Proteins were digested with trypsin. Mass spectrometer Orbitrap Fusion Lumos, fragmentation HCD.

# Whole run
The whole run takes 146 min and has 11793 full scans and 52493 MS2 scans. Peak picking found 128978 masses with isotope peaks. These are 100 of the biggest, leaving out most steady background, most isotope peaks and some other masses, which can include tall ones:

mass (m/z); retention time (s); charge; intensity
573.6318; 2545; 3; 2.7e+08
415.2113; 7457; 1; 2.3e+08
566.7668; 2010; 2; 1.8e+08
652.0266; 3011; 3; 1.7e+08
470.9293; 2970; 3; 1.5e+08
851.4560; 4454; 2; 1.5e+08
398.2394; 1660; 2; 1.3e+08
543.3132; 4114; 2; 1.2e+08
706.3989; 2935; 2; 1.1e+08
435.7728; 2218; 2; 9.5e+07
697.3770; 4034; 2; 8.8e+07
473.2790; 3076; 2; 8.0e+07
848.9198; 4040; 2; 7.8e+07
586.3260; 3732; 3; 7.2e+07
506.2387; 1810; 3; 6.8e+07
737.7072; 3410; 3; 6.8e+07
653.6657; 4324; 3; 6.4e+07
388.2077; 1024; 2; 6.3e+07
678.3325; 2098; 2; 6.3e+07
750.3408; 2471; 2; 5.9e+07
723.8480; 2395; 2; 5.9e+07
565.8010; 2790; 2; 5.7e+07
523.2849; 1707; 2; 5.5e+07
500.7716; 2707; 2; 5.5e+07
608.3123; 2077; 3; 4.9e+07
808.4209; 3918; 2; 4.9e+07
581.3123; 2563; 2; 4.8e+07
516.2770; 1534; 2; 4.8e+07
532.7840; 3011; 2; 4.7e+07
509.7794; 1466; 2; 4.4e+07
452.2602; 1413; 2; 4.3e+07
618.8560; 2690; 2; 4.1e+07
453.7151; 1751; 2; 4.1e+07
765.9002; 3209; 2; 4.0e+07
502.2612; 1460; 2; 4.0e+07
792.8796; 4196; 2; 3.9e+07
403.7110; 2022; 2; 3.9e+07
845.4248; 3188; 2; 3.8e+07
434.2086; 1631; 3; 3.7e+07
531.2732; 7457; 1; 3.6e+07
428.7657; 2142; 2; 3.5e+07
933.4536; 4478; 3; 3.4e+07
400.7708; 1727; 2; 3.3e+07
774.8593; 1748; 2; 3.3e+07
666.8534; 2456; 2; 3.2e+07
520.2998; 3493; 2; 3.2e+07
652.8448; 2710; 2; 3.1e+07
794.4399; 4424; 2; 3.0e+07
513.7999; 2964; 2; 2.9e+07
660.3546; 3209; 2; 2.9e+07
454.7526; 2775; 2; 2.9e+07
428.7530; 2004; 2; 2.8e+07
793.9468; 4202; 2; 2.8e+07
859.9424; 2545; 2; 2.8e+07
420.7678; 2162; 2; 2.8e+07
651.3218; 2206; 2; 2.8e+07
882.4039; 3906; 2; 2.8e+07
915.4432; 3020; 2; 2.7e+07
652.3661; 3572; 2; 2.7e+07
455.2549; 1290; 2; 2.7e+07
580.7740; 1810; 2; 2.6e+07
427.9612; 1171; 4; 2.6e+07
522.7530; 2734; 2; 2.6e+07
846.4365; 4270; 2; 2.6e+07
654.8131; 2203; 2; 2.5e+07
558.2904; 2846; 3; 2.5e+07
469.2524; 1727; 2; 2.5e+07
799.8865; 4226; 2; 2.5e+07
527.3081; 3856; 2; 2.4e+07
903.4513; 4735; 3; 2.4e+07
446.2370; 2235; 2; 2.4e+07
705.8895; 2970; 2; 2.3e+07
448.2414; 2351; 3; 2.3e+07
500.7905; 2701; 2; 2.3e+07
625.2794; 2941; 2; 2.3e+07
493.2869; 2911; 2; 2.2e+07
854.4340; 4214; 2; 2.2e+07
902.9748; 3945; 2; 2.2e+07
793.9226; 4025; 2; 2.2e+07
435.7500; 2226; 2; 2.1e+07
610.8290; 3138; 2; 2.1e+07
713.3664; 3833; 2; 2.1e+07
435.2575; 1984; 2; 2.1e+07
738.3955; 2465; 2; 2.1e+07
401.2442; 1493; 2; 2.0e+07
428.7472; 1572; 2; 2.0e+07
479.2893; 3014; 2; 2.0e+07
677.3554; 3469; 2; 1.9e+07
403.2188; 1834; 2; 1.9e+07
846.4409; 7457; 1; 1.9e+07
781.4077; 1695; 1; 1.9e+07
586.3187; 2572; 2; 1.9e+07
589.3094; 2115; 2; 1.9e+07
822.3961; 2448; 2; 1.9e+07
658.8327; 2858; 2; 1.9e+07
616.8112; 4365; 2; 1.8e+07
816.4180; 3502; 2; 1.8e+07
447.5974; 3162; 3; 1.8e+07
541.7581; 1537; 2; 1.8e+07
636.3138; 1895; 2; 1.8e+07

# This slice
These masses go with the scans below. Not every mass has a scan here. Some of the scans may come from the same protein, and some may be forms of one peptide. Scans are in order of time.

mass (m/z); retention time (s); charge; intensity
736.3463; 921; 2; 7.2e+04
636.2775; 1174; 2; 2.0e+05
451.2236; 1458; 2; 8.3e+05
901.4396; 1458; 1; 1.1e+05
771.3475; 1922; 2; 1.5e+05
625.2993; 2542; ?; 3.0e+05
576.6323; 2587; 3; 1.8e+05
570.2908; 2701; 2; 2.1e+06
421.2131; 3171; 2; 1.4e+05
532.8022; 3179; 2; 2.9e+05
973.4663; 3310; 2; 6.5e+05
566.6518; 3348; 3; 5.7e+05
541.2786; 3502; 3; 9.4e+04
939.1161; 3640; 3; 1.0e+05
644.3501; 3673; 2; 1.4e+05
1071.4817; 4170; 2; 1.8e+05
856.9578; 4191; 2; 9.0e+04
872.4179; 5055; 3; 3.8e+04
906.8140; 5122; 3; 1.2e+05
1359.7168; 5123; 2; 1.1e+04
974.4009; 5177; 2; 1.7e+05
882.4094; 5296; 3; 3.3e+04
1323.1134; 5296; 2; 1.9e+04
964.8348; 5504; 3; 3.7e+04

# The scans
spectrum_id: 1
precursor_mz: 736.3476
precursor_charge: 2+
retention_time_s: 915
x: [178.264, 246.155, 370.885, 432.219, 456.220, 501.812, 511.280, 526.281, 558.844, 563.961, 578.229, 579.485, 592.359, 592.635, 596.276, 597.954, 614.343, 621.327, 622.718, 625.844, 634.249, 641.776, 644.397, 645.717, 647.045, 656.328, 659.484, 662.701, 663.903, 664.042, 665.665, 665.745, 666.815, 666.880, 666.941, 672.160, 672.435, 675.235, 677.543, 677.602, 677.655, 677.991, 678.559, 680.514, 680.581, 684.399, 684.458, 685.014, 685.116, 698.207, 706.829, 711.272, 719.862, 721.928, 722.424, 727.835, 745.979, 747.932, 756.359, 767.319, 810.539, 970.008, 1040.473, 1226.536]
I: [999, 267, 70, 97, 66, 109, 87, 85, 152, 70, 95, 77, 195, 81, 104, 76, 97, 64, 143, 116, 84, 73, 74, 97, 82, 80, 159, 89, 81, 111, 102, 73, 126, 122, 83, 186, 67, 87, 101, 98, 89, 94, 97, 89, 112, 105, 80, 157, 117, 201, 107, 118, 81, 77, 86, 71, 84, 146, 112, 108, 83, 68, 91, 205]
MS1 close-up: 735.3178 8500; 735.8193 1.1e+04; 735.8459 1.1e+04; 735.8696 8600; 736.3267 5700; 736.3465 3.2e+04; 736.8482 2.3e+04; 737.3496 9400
Best candidate: AGSRPQSPSGDADAR
Reliability: 60%
Close rivals: none of these (40%)
Protein: Kelch repeat and BTB domain containing 11 (KBTBD11, A0A2I3MDD5, Papio anubis), if the peptide is right
Fragment ions: y2 = 246.155 | y4 = 432.219 | parent-NH3²⁺ = 727.835 | b11 = 1040.473 | b13 = 1226.536

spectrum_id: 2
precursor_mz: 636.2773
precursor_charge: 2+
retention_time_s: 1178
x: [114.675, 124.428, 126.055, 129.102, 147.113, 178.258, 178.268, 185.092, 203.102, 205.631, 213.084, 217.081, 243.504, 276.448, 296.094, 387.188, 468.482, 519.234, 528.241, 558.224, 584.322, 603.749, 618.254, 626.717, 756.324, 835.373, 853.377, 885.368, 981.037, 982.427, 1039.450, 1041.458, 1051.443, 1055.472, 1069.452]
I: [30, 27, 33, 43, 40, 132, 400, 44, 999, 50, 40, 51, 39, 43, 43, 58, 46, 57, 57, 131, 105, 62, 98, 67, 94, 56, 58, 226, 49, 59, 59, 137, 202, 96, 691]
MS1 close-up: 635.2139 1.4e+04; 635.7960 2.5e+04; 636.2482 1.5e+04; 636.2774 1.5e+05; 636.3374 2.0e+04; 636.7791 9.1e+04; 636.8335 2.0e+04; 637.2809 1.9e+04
Best candidate: SEGPGRGDEPSPS
Reliability: 90%
Protein: ATPase family AAA domain containing 3A (ATAD3A, A0A096NYH0, Papio anubis)
Fragment ions: y2-H2O = 185.092 | y2 = 203.102 | b2 = 217.081 | y4 = 387.188 | y11-H2O²⁺ = 519.234 | y11²⁺ = 528.241 | b8 = 756.324 | b9 = 885.368 | b10 = 982.427 | a11 = 1041.458 | b11-H2O = 1051.443 | y11 = 1055.472 | b11 = 1069.452

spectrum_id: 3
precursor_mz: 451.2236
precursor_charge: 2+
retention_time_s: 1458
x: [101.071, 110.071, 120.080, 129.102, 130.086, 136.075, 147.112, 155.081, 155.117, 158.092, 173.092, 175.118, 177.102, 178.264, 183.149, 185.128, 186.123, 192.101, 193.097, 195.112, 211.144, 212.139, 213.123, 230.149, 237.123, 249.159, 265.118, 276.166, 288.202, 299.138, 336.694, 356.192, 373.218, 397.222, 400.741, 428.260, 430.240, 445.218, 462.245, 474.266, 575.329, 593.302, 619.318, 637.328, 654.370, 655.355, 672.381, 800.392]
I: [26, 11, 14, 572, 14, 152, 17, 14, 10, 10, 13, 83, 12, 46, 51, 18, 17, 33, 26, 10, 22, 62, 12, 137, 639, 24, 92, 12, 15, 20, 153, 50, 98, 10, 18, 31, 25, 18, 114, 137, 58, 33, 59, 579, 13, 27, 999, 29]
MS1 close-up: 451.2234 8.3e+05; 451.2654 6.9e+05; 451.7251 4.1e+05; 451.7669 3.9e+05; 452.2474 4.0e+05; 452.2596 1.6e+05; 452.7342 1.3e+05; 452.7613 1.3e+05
Best candidate: TYYTPTR
Reliability: 99%
Protein: Ly-6/neurotoxin-like protein 1 (LYNX1, A0A2I3N4N8, Papio anubis)
Fragment ions: Imm-Y = 136.075 | y1-NH3 = 158.092 | y1 = 175.118 | a2 = 237.123 | b2 = 265.118 | y2 = 276.166 | y3-NH3 = 356.192 | y3 = 373.218 | y4 = 474.266 | y5-H2O = 619.318 | y5 = 637.328 | y6 = 800.392

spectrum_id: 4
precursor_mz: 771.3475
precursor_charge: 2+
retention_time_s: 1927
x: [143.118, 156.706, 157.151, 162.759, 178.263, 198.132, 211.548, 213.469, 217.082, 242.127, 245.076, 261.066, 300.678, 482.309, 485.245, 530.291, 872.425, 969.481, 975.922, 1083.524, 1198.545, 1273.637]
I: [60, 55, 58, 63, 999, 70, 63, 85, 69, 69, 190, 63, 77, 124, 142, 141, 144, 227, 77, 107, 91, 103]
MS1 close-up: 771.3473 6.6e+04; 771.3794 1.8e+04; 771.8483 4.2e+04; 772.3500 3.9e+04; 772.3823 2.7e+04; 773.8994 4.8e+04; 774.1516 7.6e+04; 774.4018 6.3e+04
Best candidate: DEVDGGPPC(+71.04)APGGTAK
Reliability: 40%
Close rivals: none of these (60%)
Protein: Cell cycle control protein 50A (TMEM30A, A0A096NYP1, Papio anubis), if the peptide is right
Fragment ions: a2 = 217.082 | b2 = 245.076 | y10²⁺ = 485.245 | y6 = 530.291 | y9 = 872.425 | y10 = 969.481 | y12 = 1083.524 | y13 = 1198.545

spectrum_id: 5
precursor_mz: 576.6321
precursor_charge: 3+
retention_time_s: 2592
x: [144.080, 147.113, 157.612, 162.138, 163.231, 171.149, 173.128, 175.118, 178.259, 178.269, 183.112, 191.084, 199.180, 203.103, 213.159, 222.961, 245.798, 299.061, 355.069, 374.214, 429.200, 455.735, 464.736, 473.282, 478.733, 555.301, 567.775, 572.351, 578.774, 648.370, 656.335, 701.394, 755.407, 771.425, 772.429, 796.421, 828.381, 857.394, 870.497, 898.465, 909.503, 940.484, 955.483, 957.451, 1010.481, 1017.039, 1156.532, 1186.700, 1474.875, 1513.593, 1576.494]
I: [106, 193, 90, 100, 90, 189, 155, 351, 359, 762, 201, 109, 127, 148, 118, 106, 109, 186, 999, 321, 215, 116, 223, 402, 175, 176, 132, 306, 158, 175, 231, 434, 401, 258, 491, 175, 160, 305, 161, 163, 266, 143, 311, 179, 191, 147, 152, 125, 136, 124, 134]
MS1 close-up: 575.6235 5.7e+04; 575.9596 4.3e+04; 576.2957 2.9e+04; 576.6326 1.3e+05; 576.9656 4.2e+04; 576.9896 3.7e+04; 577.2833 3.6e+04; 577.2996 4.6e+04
Best candidate: M(+15.99)AGVRPDNVAEVVAGAR
Reliability: 99%
Protein: Kelch repeat and BTB domain containing 11 (KBTBD11, A0A2I3MDD5, Papio anubis)
Fragment ions: y1 = 175.118 | a2 = 191.084 | y4 = 374.214 | b8²⁺ = 429.200 | y5 = 473.282 | b9²⁺ = 478.733 | parent-CH4SO³⁺ = 555.301 | y6 = 572.351 | b11²⁺ = 578.774 | y7 = 701.394 | y15²⁺ = 755.407 | y8 = 772.429 | b8 = 857.394 | b11 = 1156.532

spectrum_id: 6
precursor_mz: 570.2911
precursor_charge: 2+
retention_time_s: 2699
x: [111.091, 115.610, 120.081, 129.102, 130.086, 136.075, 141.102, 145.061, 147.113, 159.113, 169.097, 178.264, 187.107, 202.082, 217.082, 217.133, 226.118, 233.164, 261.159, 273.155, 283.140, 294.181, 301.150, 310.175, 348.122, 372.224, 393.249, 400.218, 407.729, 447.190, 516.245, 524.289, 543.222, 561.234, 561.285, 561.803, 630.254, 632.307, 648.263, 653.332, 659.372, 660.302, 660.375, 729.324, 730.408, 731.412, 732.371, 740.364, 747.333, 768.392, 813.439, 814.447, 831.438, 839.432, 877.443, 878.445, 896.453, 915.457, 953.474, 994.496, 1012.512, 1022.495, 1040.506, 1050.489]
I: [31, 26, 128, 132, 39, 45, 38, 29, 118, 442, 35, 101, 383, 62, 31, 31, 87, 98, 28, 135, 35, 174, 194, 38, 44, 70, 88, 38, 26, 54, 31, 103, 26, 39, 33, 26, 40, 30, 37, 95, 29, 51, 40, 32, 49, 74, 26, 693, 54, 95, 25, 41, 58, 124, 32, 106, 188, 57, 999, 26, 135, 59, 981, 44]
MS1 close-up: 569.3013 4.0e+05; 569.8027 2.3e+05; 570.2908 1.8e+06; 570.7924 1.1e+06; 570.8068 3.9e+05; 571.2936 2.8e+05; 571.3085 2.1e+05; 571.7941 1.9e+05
Best candidate: VSGGVSEMVFK
Reliability: 99%
Protein: Receptor-type tyrosine-protein phosphatase zeta (PTPRZ1, A0A096MQ68, Papio anubis)
Fragment ions: Imm-F = 120.081 | y1-H2O = 129.102 | y1-NH3 = 130.086 | internal SG = 145.061 | y1 = 147.113 | a2 = 159.113 | b2-H2O = 169.097 | b2 = 187.107 | internal SGG = 202.082 | internal SE = 217.082 | b3-H2O = 226.118 | a4 = 273.155 | b4-H2O = 283.140 | y2 = 294.181 | b4 = 301.150 | internal SEM = 348.122 | a5 = 372.224 | y3 = 393.249 | b5 = 400.218 | internal VSEM = 447.190 | y4 = 524.289 | parent-H2O²⁺ = 561.285 | y5 = 653.332 | b8-H2O = 729.324 | y6 = 740.364 | b8 = 747.333 | y7 = 839.432 | y8-H2O = 878.445 | y8 = 896.453 | y9 = 953.474 | y10-H2O = 1022.495 | y10 = 1040.506
Looks chimeric with: KPFPDFVYK (2+), giving y2 = 310.175 | b6 = 732.371 | y6 = 768.392 | b7 = 831.438 | y7 = 915.457 | b8 = 994.496 | y8 = 1012.512

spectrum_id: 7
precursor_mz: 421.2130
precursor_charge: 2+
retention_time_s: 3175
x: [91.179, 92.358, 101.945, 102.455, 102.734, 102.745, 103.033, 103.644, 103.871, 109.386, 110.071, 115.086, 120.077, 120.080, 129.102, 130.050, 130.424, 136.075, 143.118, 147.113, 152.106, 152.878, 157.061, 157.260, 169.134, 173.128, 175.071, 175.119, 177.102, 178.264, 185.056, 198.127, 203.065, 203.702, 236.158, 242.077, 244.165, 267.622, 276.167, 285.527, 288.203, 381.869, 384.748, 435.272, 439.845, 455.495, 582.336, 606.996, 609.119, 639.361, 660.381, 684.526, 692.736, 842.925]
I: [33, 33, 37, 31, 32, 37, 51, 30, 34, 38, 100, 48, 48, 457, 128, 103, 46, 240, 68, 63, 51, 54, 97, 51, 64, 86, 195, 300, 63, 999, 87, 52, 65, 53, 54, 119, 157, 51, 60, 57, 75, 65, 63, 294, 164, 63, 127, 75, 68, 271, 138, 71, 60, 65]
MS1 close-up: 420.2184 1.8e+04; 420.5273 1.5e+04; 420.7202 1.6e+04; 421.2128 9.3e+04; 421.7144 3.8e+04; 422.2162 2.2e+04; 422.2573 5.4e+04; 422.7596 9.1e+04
Best candidate: DSGFFLR
Reliability: 99%
Protein: Retinaldehyde-binding protein 1 (RLBP1, A0A096NN66, Papio anubis)
Fragment ions: Imm-F = 120.080 | a2 = 175.071 | y1 = 175.119 | b2-H2O = 185.056 | b2 = 203.065 | b3-H2O = 242.077 | y2 = 288.203 | y3 = 435.272 | y4 = 582.336 | y5 = 639.361

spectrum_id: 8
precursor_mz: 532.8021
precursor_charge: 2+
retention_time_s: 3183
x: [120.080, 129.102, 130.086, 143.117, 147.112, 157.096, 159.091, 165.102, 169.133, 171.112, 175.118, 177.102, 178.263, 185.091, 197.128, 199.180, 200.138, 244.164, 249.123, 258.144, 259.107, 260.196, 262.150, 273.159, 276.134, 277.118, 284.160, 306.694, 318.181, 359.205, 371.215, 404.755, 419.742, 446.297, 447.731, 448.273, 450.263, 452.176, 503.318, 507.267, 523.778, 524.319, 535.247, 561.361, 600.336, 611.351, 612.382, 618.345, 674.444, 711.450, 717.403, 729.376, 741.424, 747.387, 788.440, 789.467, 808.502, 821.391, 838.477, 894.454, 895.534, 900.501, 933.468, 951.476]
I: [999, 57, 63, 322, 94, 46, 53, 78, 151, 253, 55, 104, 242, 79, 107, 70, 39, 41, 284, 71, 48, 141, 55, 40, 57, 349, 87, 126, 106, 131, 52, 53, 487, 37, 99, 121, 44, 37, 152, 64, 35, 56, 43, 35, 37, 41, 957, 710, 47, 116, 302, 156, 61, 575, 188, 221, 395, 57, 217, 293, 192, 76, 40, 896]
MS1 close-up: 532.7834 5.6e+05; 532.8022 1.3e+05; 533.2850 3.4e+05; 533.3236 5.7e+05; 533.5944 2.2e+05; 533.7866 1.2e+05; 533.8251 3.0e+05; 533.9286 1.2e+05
Best candidate: FQDLISTIK
Reliability: 99%
Protein: SLIT-ROBO Rho GTPase-activating protein 3 (SRGAP3, A0A096NA88, Papio anubis)
Fragment ions: Imm-F = 120.080 | y1-H2O = 129.102 | y1-NH3 = 130.086 | y1 = 147.112 | b2-NH3 = 259.107 | y2 = 260.196 | b2 = 276.134 | y4 = 448.273 | y8-H2O²⁺ = 450.263 | y5 = 561.361 | y6 = 674.444 | y7 = 789.467 | y8-NH3 = 900.501

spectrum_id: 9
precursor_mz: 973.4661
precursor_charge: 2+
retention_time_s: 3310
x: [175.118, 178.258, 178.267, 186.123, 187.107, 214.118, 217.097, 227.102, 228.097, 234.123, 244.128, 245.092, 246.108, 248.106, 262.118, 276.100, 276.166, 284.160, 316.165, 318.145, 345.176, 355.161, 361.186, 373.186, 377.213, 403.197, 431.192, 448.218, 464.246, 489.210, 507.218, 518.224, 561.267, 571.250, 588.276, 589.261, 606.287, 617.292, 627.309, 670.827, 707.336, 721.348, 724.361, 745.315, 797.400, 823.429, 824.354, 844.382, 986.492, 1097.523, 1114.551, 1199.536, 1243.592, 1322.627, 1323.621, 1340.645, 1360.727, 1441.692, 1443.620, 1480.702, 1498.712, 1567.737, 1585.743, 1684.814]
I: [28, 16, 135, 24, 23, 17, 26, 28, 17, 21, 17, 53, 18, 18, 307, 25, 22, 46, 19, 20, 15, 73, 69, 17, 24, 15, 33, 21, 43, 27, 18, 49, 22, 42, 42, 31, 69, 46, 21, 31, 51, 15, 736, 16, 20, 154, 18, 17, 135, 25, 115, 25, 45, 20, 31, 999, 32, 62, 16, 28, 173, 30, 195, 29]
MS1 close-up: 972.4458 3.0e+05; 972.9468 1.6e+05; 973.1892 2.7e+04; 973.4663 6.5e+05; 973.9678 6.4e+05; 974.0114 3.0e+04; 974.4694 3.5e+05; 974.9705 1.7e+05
Best candidate: FNVSGTPEQYVPYSTTR
Reliability: 99%
Protein: NADH dehydrogenase [ubiquinone] 1 alpha subcomplex subunit 12 (NDUFA12, A0A096N2Y0, Papio anubis)
Fragment ions: y1 = 175.118 | internal NV-CO = 186.123 | internal VS = 187.107 | internal NV = 214.118 | internal PE = 227.102 | internal SGT-H2O = 228.097 | a2 = 234.123 | internal VSG = 244.128 | b2-NH3 = 245.092 | internal SGT = 246.108 | b2 = 262.118 | y2 = 276.166 | internal VSGT = 345.176 | internal PEQ = 355.161 | b3 = 361.186 | y3 = 377.213 | b4-NH3 = 431.192 | b4 = 448.218 | y4 = 464.246 | internal PEQY = 518.224 | b6-H2O = 588.276 | b6-NH3 = 589.261 | b6 = 606.287 | internal PEQYV = 617.292 | y5 = 627.309 | y11²⁺ = 670.827 | y6-NH3 = 707.336 | y12²⁺ = 721.348 | y6 = 724.361 | y7 = 823.429 | y8 = 986.492 | y9-NH3 = 1097.523 | y9 = 1114.551 | y10 = 1243.592 | y11-H2O = 1322.627 | y11-NH3 = 1323.621 | y11 = 1340.645 | y12 = 1441.692 | y13-H2O = 1480.702 | y13 = 1498.712 | y14-H2O = 1567.737 | y14 = 1585.743 | y15 = 1684.814

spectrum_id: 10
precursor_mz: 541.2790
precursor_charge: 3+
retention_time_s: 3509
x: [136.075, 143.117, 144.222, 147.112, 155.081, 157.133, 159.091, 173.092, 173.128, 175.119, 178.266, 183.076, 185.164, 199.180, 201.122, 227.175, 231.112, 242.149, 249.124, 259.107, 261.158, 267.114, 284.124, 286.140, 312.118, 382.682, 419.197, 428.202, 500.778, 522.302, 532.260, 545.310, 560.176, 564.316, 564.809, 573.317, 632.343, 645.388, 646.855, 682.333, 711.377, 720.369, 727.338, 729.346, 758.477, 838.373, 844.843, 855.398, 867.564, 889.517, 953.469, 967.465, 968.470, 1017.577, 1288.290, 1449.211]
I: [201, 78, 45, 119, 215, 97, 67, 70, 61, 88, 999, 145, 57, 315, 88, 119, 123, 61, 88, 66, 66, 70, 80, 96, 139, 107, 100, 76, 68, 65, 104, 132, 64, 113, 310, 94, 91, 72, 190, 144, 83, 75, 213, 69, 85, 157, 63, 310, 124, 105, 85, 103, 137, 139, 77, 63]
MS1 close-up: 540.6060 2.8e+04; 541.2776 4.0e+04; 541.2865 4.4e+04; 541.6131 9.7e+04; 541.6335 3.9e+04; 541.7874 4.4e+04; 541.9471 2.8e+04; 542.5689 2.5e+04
Best candidate: EAEFQQMLEQLKK
Reliability: 98%
Protein: Sodium channel protein (SCN2A, A0A096MV77, Papio anubis)
Fragment ions: y1 = 147.112 | a2 = 173.092 | b2-H2O = 183.076 | b3-H2O = 312.118 | y8-NH3²⁺ = 500.778 | y9-H2O²⁺ = 564.316 | y9-NH3²⁺ = 564.809 | y9²⁺ = 573.317 | y5 = 645.388 | y10²⁺ = 646.855 | y11²⁺ = 711.377 | y6 = 758.477 | y7 = 889.517 | y8 = 1017.577

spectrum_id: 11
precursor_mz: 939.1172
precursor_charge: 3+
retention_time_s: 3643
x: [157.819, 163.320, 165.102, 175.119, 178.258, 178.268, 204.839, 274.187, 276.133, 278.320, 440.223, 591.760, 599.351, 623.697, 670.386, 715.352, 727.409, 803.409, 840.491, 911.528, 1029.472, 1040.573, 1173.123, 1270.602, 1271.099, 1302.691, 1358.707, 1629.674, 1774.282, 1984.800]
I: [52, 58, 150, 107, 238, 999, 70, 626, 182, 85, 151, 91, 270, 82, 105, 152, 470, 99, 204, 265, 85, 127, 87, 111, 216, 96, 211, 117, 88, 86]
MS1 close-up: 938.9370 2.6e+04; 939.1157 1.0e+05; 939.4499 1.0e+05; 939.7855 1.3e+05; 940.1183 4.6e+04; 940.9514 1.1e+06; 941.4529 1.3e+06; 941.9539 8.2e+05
Best candidate: FQPARDGEAGGDAGQGGGFEALGAPLDVR
Reliability: 90%
Protein: Kelch repeat and BTB domain containing 11 (KBTBD11, A0A2I3MDD5, Papio anubis)
Fragment ions: y1 = 175.119 | y2 = 274.187 | b2 = 276.133 | internal PARD = 440.223 | y5 = 599.351 | y6 = 670.386 | b6 = 715.352 | y7 = 727.409 | y8 = 840.491 | y9 = 911.528 | b10 = 1029.472 | y10 = 1040.573 | y27²⁺ = 1270.602 | y27²⁺ 13C = 1271.099 | y14 = 1358.707

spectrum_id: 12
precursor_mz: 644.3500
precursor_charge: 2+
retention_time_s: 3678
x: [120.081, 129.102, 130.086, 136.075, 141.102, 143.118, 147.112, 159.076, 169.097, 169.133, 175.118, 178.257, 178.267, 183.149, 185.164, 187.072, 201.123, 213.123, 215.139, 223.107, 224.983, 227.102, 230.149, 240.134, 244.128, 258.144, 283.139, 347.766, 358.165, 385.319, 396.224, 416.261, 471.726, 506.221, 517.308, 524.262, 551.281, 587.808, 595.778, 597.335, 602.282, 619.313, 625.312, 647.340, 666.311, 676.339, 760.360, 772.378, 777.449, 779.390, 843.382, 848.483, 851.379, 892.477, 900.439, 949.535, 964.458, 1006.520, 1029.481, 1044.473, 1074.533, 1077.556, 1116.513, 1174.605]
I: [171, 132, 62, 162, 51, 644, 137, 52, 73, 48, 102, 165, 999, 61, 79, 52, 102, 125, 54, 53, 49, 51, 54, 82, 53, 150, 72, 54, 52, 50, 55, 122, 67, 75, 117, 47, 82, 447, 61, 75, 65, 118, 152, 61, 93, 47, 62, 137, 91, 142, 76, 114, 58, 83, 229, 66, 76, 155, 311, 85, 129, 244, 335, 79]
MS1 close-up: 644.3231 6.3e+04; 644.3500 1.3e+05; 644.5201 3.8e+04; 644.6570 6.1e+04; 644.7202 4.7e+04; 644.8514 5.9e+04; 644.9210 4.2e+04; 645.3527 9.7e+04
Best candidate: LPANLLDQFEK
Reliability: 90%
Close rivals: IPANLLDQFEK (10%)
Protein: DLG associated protein 4 (DLGAP4, A0A2I3LI55, Papio anubis)
Fragment ions (best match): Imm-F = 120.081 | y1-H2O = 129.102 | y1-NH3 = 130.086 | y1 = 147.112 | a2 = 183.149 | y2-H2O = 258.144 | internal PAN = 283.139 | b4 = 396.224 | y4 = 551.281 | y10²⁺ = 587.808 | y5 = 666.311 | y6 = 779.390 | y7 = 892.477 | y8 = 1006.520 | y9 = 1077.556 | y10 = 1174.605

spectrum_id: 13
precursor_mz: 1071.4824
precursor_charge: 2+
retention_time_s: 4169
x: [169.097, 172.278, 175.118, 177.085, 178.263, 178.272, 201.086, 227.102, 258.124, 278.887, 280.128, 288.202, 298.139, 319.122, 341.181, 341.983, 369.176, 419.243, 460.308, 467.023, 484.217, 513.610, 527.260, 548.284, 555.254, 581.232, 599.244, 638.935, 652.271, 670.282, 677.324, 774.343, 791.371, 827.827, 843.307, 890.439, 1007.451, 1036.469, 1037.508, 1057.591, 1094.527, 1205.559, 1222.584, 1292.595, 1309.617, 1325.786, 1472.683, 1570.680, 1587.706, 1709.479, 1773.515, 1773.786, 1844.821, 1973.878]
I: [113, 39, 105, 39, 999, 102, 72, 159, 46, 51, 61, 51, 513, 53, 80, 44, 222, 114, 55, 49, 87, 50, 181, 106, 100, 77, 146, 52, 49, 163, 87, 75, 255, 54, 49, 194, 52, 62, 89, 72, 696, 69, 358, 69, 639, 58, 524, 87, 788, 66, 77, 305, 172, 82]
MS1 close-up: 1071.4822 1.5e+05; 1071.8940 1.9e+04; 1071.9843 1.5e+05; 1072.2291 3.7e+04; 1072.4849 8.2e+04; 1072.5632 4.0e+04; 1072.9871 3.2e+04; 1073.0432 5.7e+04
Best candidate: APEAWDYSQGFVNEEMIR
Reliability: 99%
Protein: NADH-cytochrome b5 reductase (CYB5R3, A0A2I3MHF5, Papio anubis)
Fragment ions: b2 = 169.097 | y1 = 175.118 | internal EA = 201.086 | internal PE = 227.102 | internal AW = 258.124 | b3-H2O = 280.128 | y2 = 288.202 | b3 = 298.139 | a4 = 341.181 | b4 = 369.176 | y3 = 419.243 | internal PEAW = 484.217 | a5 = 527.260 | y4 = 548.284 | b5 = 555.254 | internal PEAWD = 599.244 | b6-H2O = 652.271 | b6 = 670.282 | y5 = 677.324 | y6-NH3 = 774.343 | y6 = 791.371 | y7 = 890.439 | y8 = 1037.508 | y9 = 1094.527 | y10-NH3 = 1205.559 | y10 = 1222.584 | y11-NH3 = 1292.595 | y11 = 1309.617 | y12 = 1472.683 | y13-NH3 = 1570.680 | y13 = 1587.706 | y14 = 1773.786 | y15 = 1844.821 | y16 = 1973.878

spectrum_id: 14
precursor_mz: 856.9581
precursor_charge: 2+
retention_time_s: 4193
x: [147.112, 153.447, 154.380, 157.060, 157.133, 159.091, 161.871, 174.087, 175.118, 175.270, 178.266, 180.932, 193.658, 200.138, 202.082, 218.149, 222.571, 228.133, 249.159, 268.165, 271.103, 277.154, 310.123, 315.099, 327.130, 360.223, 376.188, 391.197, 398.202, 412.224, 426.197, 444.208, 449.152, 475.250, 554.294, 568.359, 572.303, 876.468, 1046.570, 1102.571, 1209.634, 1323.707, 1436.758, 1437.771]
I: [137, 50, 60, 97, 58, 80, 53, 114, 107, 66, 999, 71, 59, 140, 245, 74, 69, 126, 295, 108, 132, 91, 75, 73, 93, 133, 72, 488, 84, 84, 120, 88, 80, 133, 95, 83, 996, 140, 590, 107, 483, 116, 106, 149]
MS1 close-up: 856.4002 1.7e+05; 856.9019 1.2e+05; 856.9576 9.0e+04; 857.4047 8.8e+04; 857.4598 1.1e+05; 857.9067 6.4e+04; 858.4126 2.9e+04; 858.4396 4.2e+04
Best candidate: YINLYGLQQQGIFR
Reliability: 90%
Protein: SLIT-ROBO Rho GTPase-activating protein 3 (SRGAP3, A0A096NA88, Papio anubis)
Fragment ions: y1 = 175.118 | a2 = 249.159 | b2 = 277.154 | b3 = 391.197 | y7 = 876.468 | y9 = 1046.570 | y10 = 1209.634 | y12 = 1436.758 | y12 13C = 1437.771

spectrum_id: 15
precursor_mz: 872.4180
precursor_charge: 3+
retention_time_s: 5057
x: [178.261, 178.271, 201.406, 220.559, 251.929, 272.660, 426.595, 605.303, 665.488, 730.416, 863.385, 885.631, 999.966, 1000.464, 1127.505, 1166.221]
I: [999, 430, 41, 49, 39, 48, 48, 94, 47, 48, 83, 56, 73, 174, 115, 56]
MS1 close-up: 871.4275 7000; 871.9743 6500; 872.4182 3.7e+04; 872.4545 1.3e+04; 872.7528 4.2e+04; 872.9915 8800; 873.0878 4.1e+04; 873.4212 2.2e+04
Best candidate: SLPFATPPGPTQFFYTEEPEGFR
Reliability: 60%
Close rivals: none of these (40%)
Protein: Apical junction component 1 homolog (AJM1, A0A8I5NI84, Papio anubis), if the peptide is right
Fragment ions: y5 = 605.303 | y7 = 863.385 | y17²⁺ = 999.966 | y9 = 1127.505

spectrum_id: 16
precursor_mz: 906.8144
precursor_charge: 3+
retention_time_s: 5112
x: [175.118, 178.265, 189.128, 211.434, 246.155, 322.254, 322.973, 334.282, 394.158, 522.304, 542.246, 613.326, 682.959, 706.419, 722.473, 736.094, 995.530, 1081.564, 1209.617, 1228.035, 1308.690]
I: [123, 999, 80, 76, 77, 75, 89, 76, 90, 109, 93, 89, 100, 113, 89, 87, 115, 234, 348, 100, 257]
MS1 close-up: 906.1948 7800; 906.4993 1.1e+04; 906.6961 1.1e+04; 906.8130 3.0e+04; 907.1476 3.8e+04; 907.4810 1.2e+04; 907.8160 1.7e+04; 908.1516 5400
Best candidate: VSPETVDSVIIGNVVQSSSNAIYLAR
Reliability: 90%
Protein: Acetyl-CoA acyltransferase 2 (ACAA2, A0A096MS27, Papio anubis)
Fragment ions: y1 = 175.118 | y2 = 246.155 | y4 = 522.304 | internal PETVD = 542.246 | b6 = 613.326 | y6 = 706.419 | y10 = 1081.564 | y11 = 1209.617 | y12 = 1308.690

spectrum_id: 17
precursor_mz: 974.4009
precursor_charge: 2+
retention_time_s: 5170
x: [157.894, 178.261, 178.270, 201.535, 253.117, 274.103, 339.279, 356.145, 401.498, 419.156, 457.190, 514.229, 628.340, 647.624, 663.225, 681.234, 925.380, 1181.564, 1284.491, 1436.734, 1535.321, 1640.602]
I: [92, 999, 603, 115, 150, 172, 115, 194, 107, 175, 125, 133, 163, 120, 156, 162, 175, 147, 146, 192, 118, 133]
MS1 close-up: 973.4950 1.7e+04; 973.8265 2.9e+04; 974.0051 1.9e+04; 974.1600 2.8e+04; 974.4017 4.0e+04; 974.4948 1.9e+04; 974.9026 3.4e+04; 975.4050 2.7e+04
Best candidate: unassigned

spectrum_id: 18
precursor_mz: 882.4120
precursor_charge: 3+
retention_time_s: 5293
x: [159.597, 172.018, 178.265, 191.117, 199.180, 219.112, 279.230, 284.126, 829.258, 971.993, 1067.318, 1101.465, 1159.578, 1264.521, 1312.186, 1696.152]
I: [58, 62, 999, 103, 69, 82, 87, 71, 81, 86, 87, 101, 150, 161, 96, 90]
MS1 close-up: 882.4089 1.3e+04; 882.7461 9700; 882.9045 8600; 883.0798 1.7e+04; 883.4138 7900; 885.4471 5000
Best candidate: AFELYDQDGNGYIDENELDALLK
Reliability: 60%
Close rivals: none of these (40%)
Protein: Calbindin (CALB1, A0A8I5R951, Papio anubis), if the peptide is right
Fragment ions: a2 = 191.117 | b2 = 219.112 | y10 = 1159.578

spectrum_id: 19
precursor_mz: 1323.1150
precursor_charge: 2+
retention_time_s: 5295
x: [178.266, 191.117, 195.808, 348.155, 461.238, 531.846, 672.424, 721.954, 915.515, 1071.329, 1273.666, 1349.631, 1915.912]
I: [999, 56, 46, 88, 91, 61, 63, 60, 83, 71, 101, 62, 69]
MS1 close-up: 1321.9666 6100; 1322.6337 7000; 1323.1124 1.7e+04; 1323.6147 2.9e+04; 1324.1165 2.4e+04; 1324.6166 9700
Best candidate: AFELYDQDGNGYIDENELDALLK
Reliability: 60%
Close rivals: none of these (40%)
Protein: Calbindin (CALB1, A0A8I5R951, Papio anubis), if the peptide is right
Fragment ions: a2 = 191.117 | b3 = 348.155 | b4 = 461.238 | y6 = 672.424 | y8 = 915.515

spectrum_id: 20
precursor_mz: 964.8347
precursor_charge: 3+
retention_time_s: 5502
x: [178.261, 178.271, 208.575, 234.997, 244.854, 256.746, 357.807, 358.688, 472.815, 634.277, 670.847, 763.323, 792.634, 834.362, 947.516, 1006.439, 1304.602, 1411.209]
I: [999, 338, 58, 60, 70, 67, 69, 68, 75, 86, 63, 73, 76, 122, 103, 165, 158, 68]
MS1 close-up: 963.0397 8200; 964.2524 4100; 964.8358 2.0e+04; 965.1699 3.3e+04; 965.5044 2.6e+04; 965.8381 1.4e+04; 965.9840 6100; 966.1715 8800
Best candidate: TPPPELLQALTTVGGIGQLTAAEEESGGR
Reliability: 60%
Close rivals: none of these (40%)
Protein: Huntingtin (HTT, A0A096ML42, Papio anubis), if the peptide is right
Fragment ions: y6 = 634.277 | y7 = 763.323 | y8 = 834.362 | b9 = 947.516 | y10 = 1006.439 | y13 = 1304.602

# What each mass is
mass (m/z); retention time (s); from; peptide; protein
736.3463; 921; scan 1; AGSRPQSPSGDADAR (uncertain); KBTBD11, if the peptide is right
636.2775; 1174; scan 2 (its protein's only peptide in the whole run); SEGPGRGDEPSPS; ATAD3A (rests on one peptide)
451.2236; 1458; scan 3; TYYTPTR; LYNX1
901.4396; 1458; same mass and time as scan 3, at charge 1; TYYTPTR; LYNX1
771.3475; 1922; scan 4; DEVDGGPPC(+71.04)APGGTAK (only a guess); TMEM30A, if the peptide is right
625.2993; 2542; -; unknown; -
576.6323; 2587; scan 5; M(+15.99)AGVRPDNVAEVVAGAR; KBTBD11
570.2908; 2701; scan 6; VSGGVSEMVFK; PTPRZ1
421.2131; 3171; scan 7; DSGFFLR; RLBP1
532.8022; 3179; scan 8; FQDLISTIK; SRGAP3
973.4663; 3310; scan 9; FNVSGTPEQYVPYSTTR; NDUFA12
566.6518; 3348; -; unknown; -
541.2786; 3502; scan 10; EAEFQQMLEQLKK; SCN2A
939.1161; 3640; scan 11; FQPARDGEAGGDAGQGGGFEALGAPLDVR; KBTBD11
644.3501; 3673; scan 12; LPANLLDQFEK; DLGAP4
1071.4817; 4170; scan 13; APEAWDYSQGFVNEEMIR; CYB5R3
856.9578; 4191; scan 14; YINLYGLQQQGIFR; SRGAP3
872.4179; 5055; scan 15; SLPFATPPGPTQFFYTEEPEGFR (uncertain); AJM1, if the peptide is right
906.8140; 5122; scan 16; VSPETVDSVIIGNVVQSSSNAIYLAR; ACAA2
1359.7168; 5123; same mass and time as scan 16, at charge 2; VSPETVDSVIIGNVVQSSSNAIYLAR; ACAA2
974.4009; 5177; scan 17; unknown; -
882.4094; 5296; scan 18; AFELYDQDGNGYIDENELDALLK (uncertain); CALB1, if the peptide is right
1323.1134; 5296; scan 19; AFELYDQDGNGYIDENELDALLK (uncertain); CALB1, if the peptide is right
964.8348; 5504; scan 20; TPPPELLQALTTVGGIGQLTAAEEESGGR (uncertain); HTT, if the peptide is right

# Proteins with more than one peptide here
- Scans 5 and 11: 2 peptides of Kelch repeat and BTB domain containing 11 (KBTBD11, A0A2I3MDD5, Papio anubis). These scans cover residues 196-212 and 573-601 of its 623 residues. Scan 1 may belong here too.
- Scans 8 and 14: 2 peptides of SLIT-ROBO Rho GTPase-activating protein 3 (SRGAP3, A0A096NA88, Papio anubis). These scans cover residues 529-542 and 597-605 of its 1099 residues.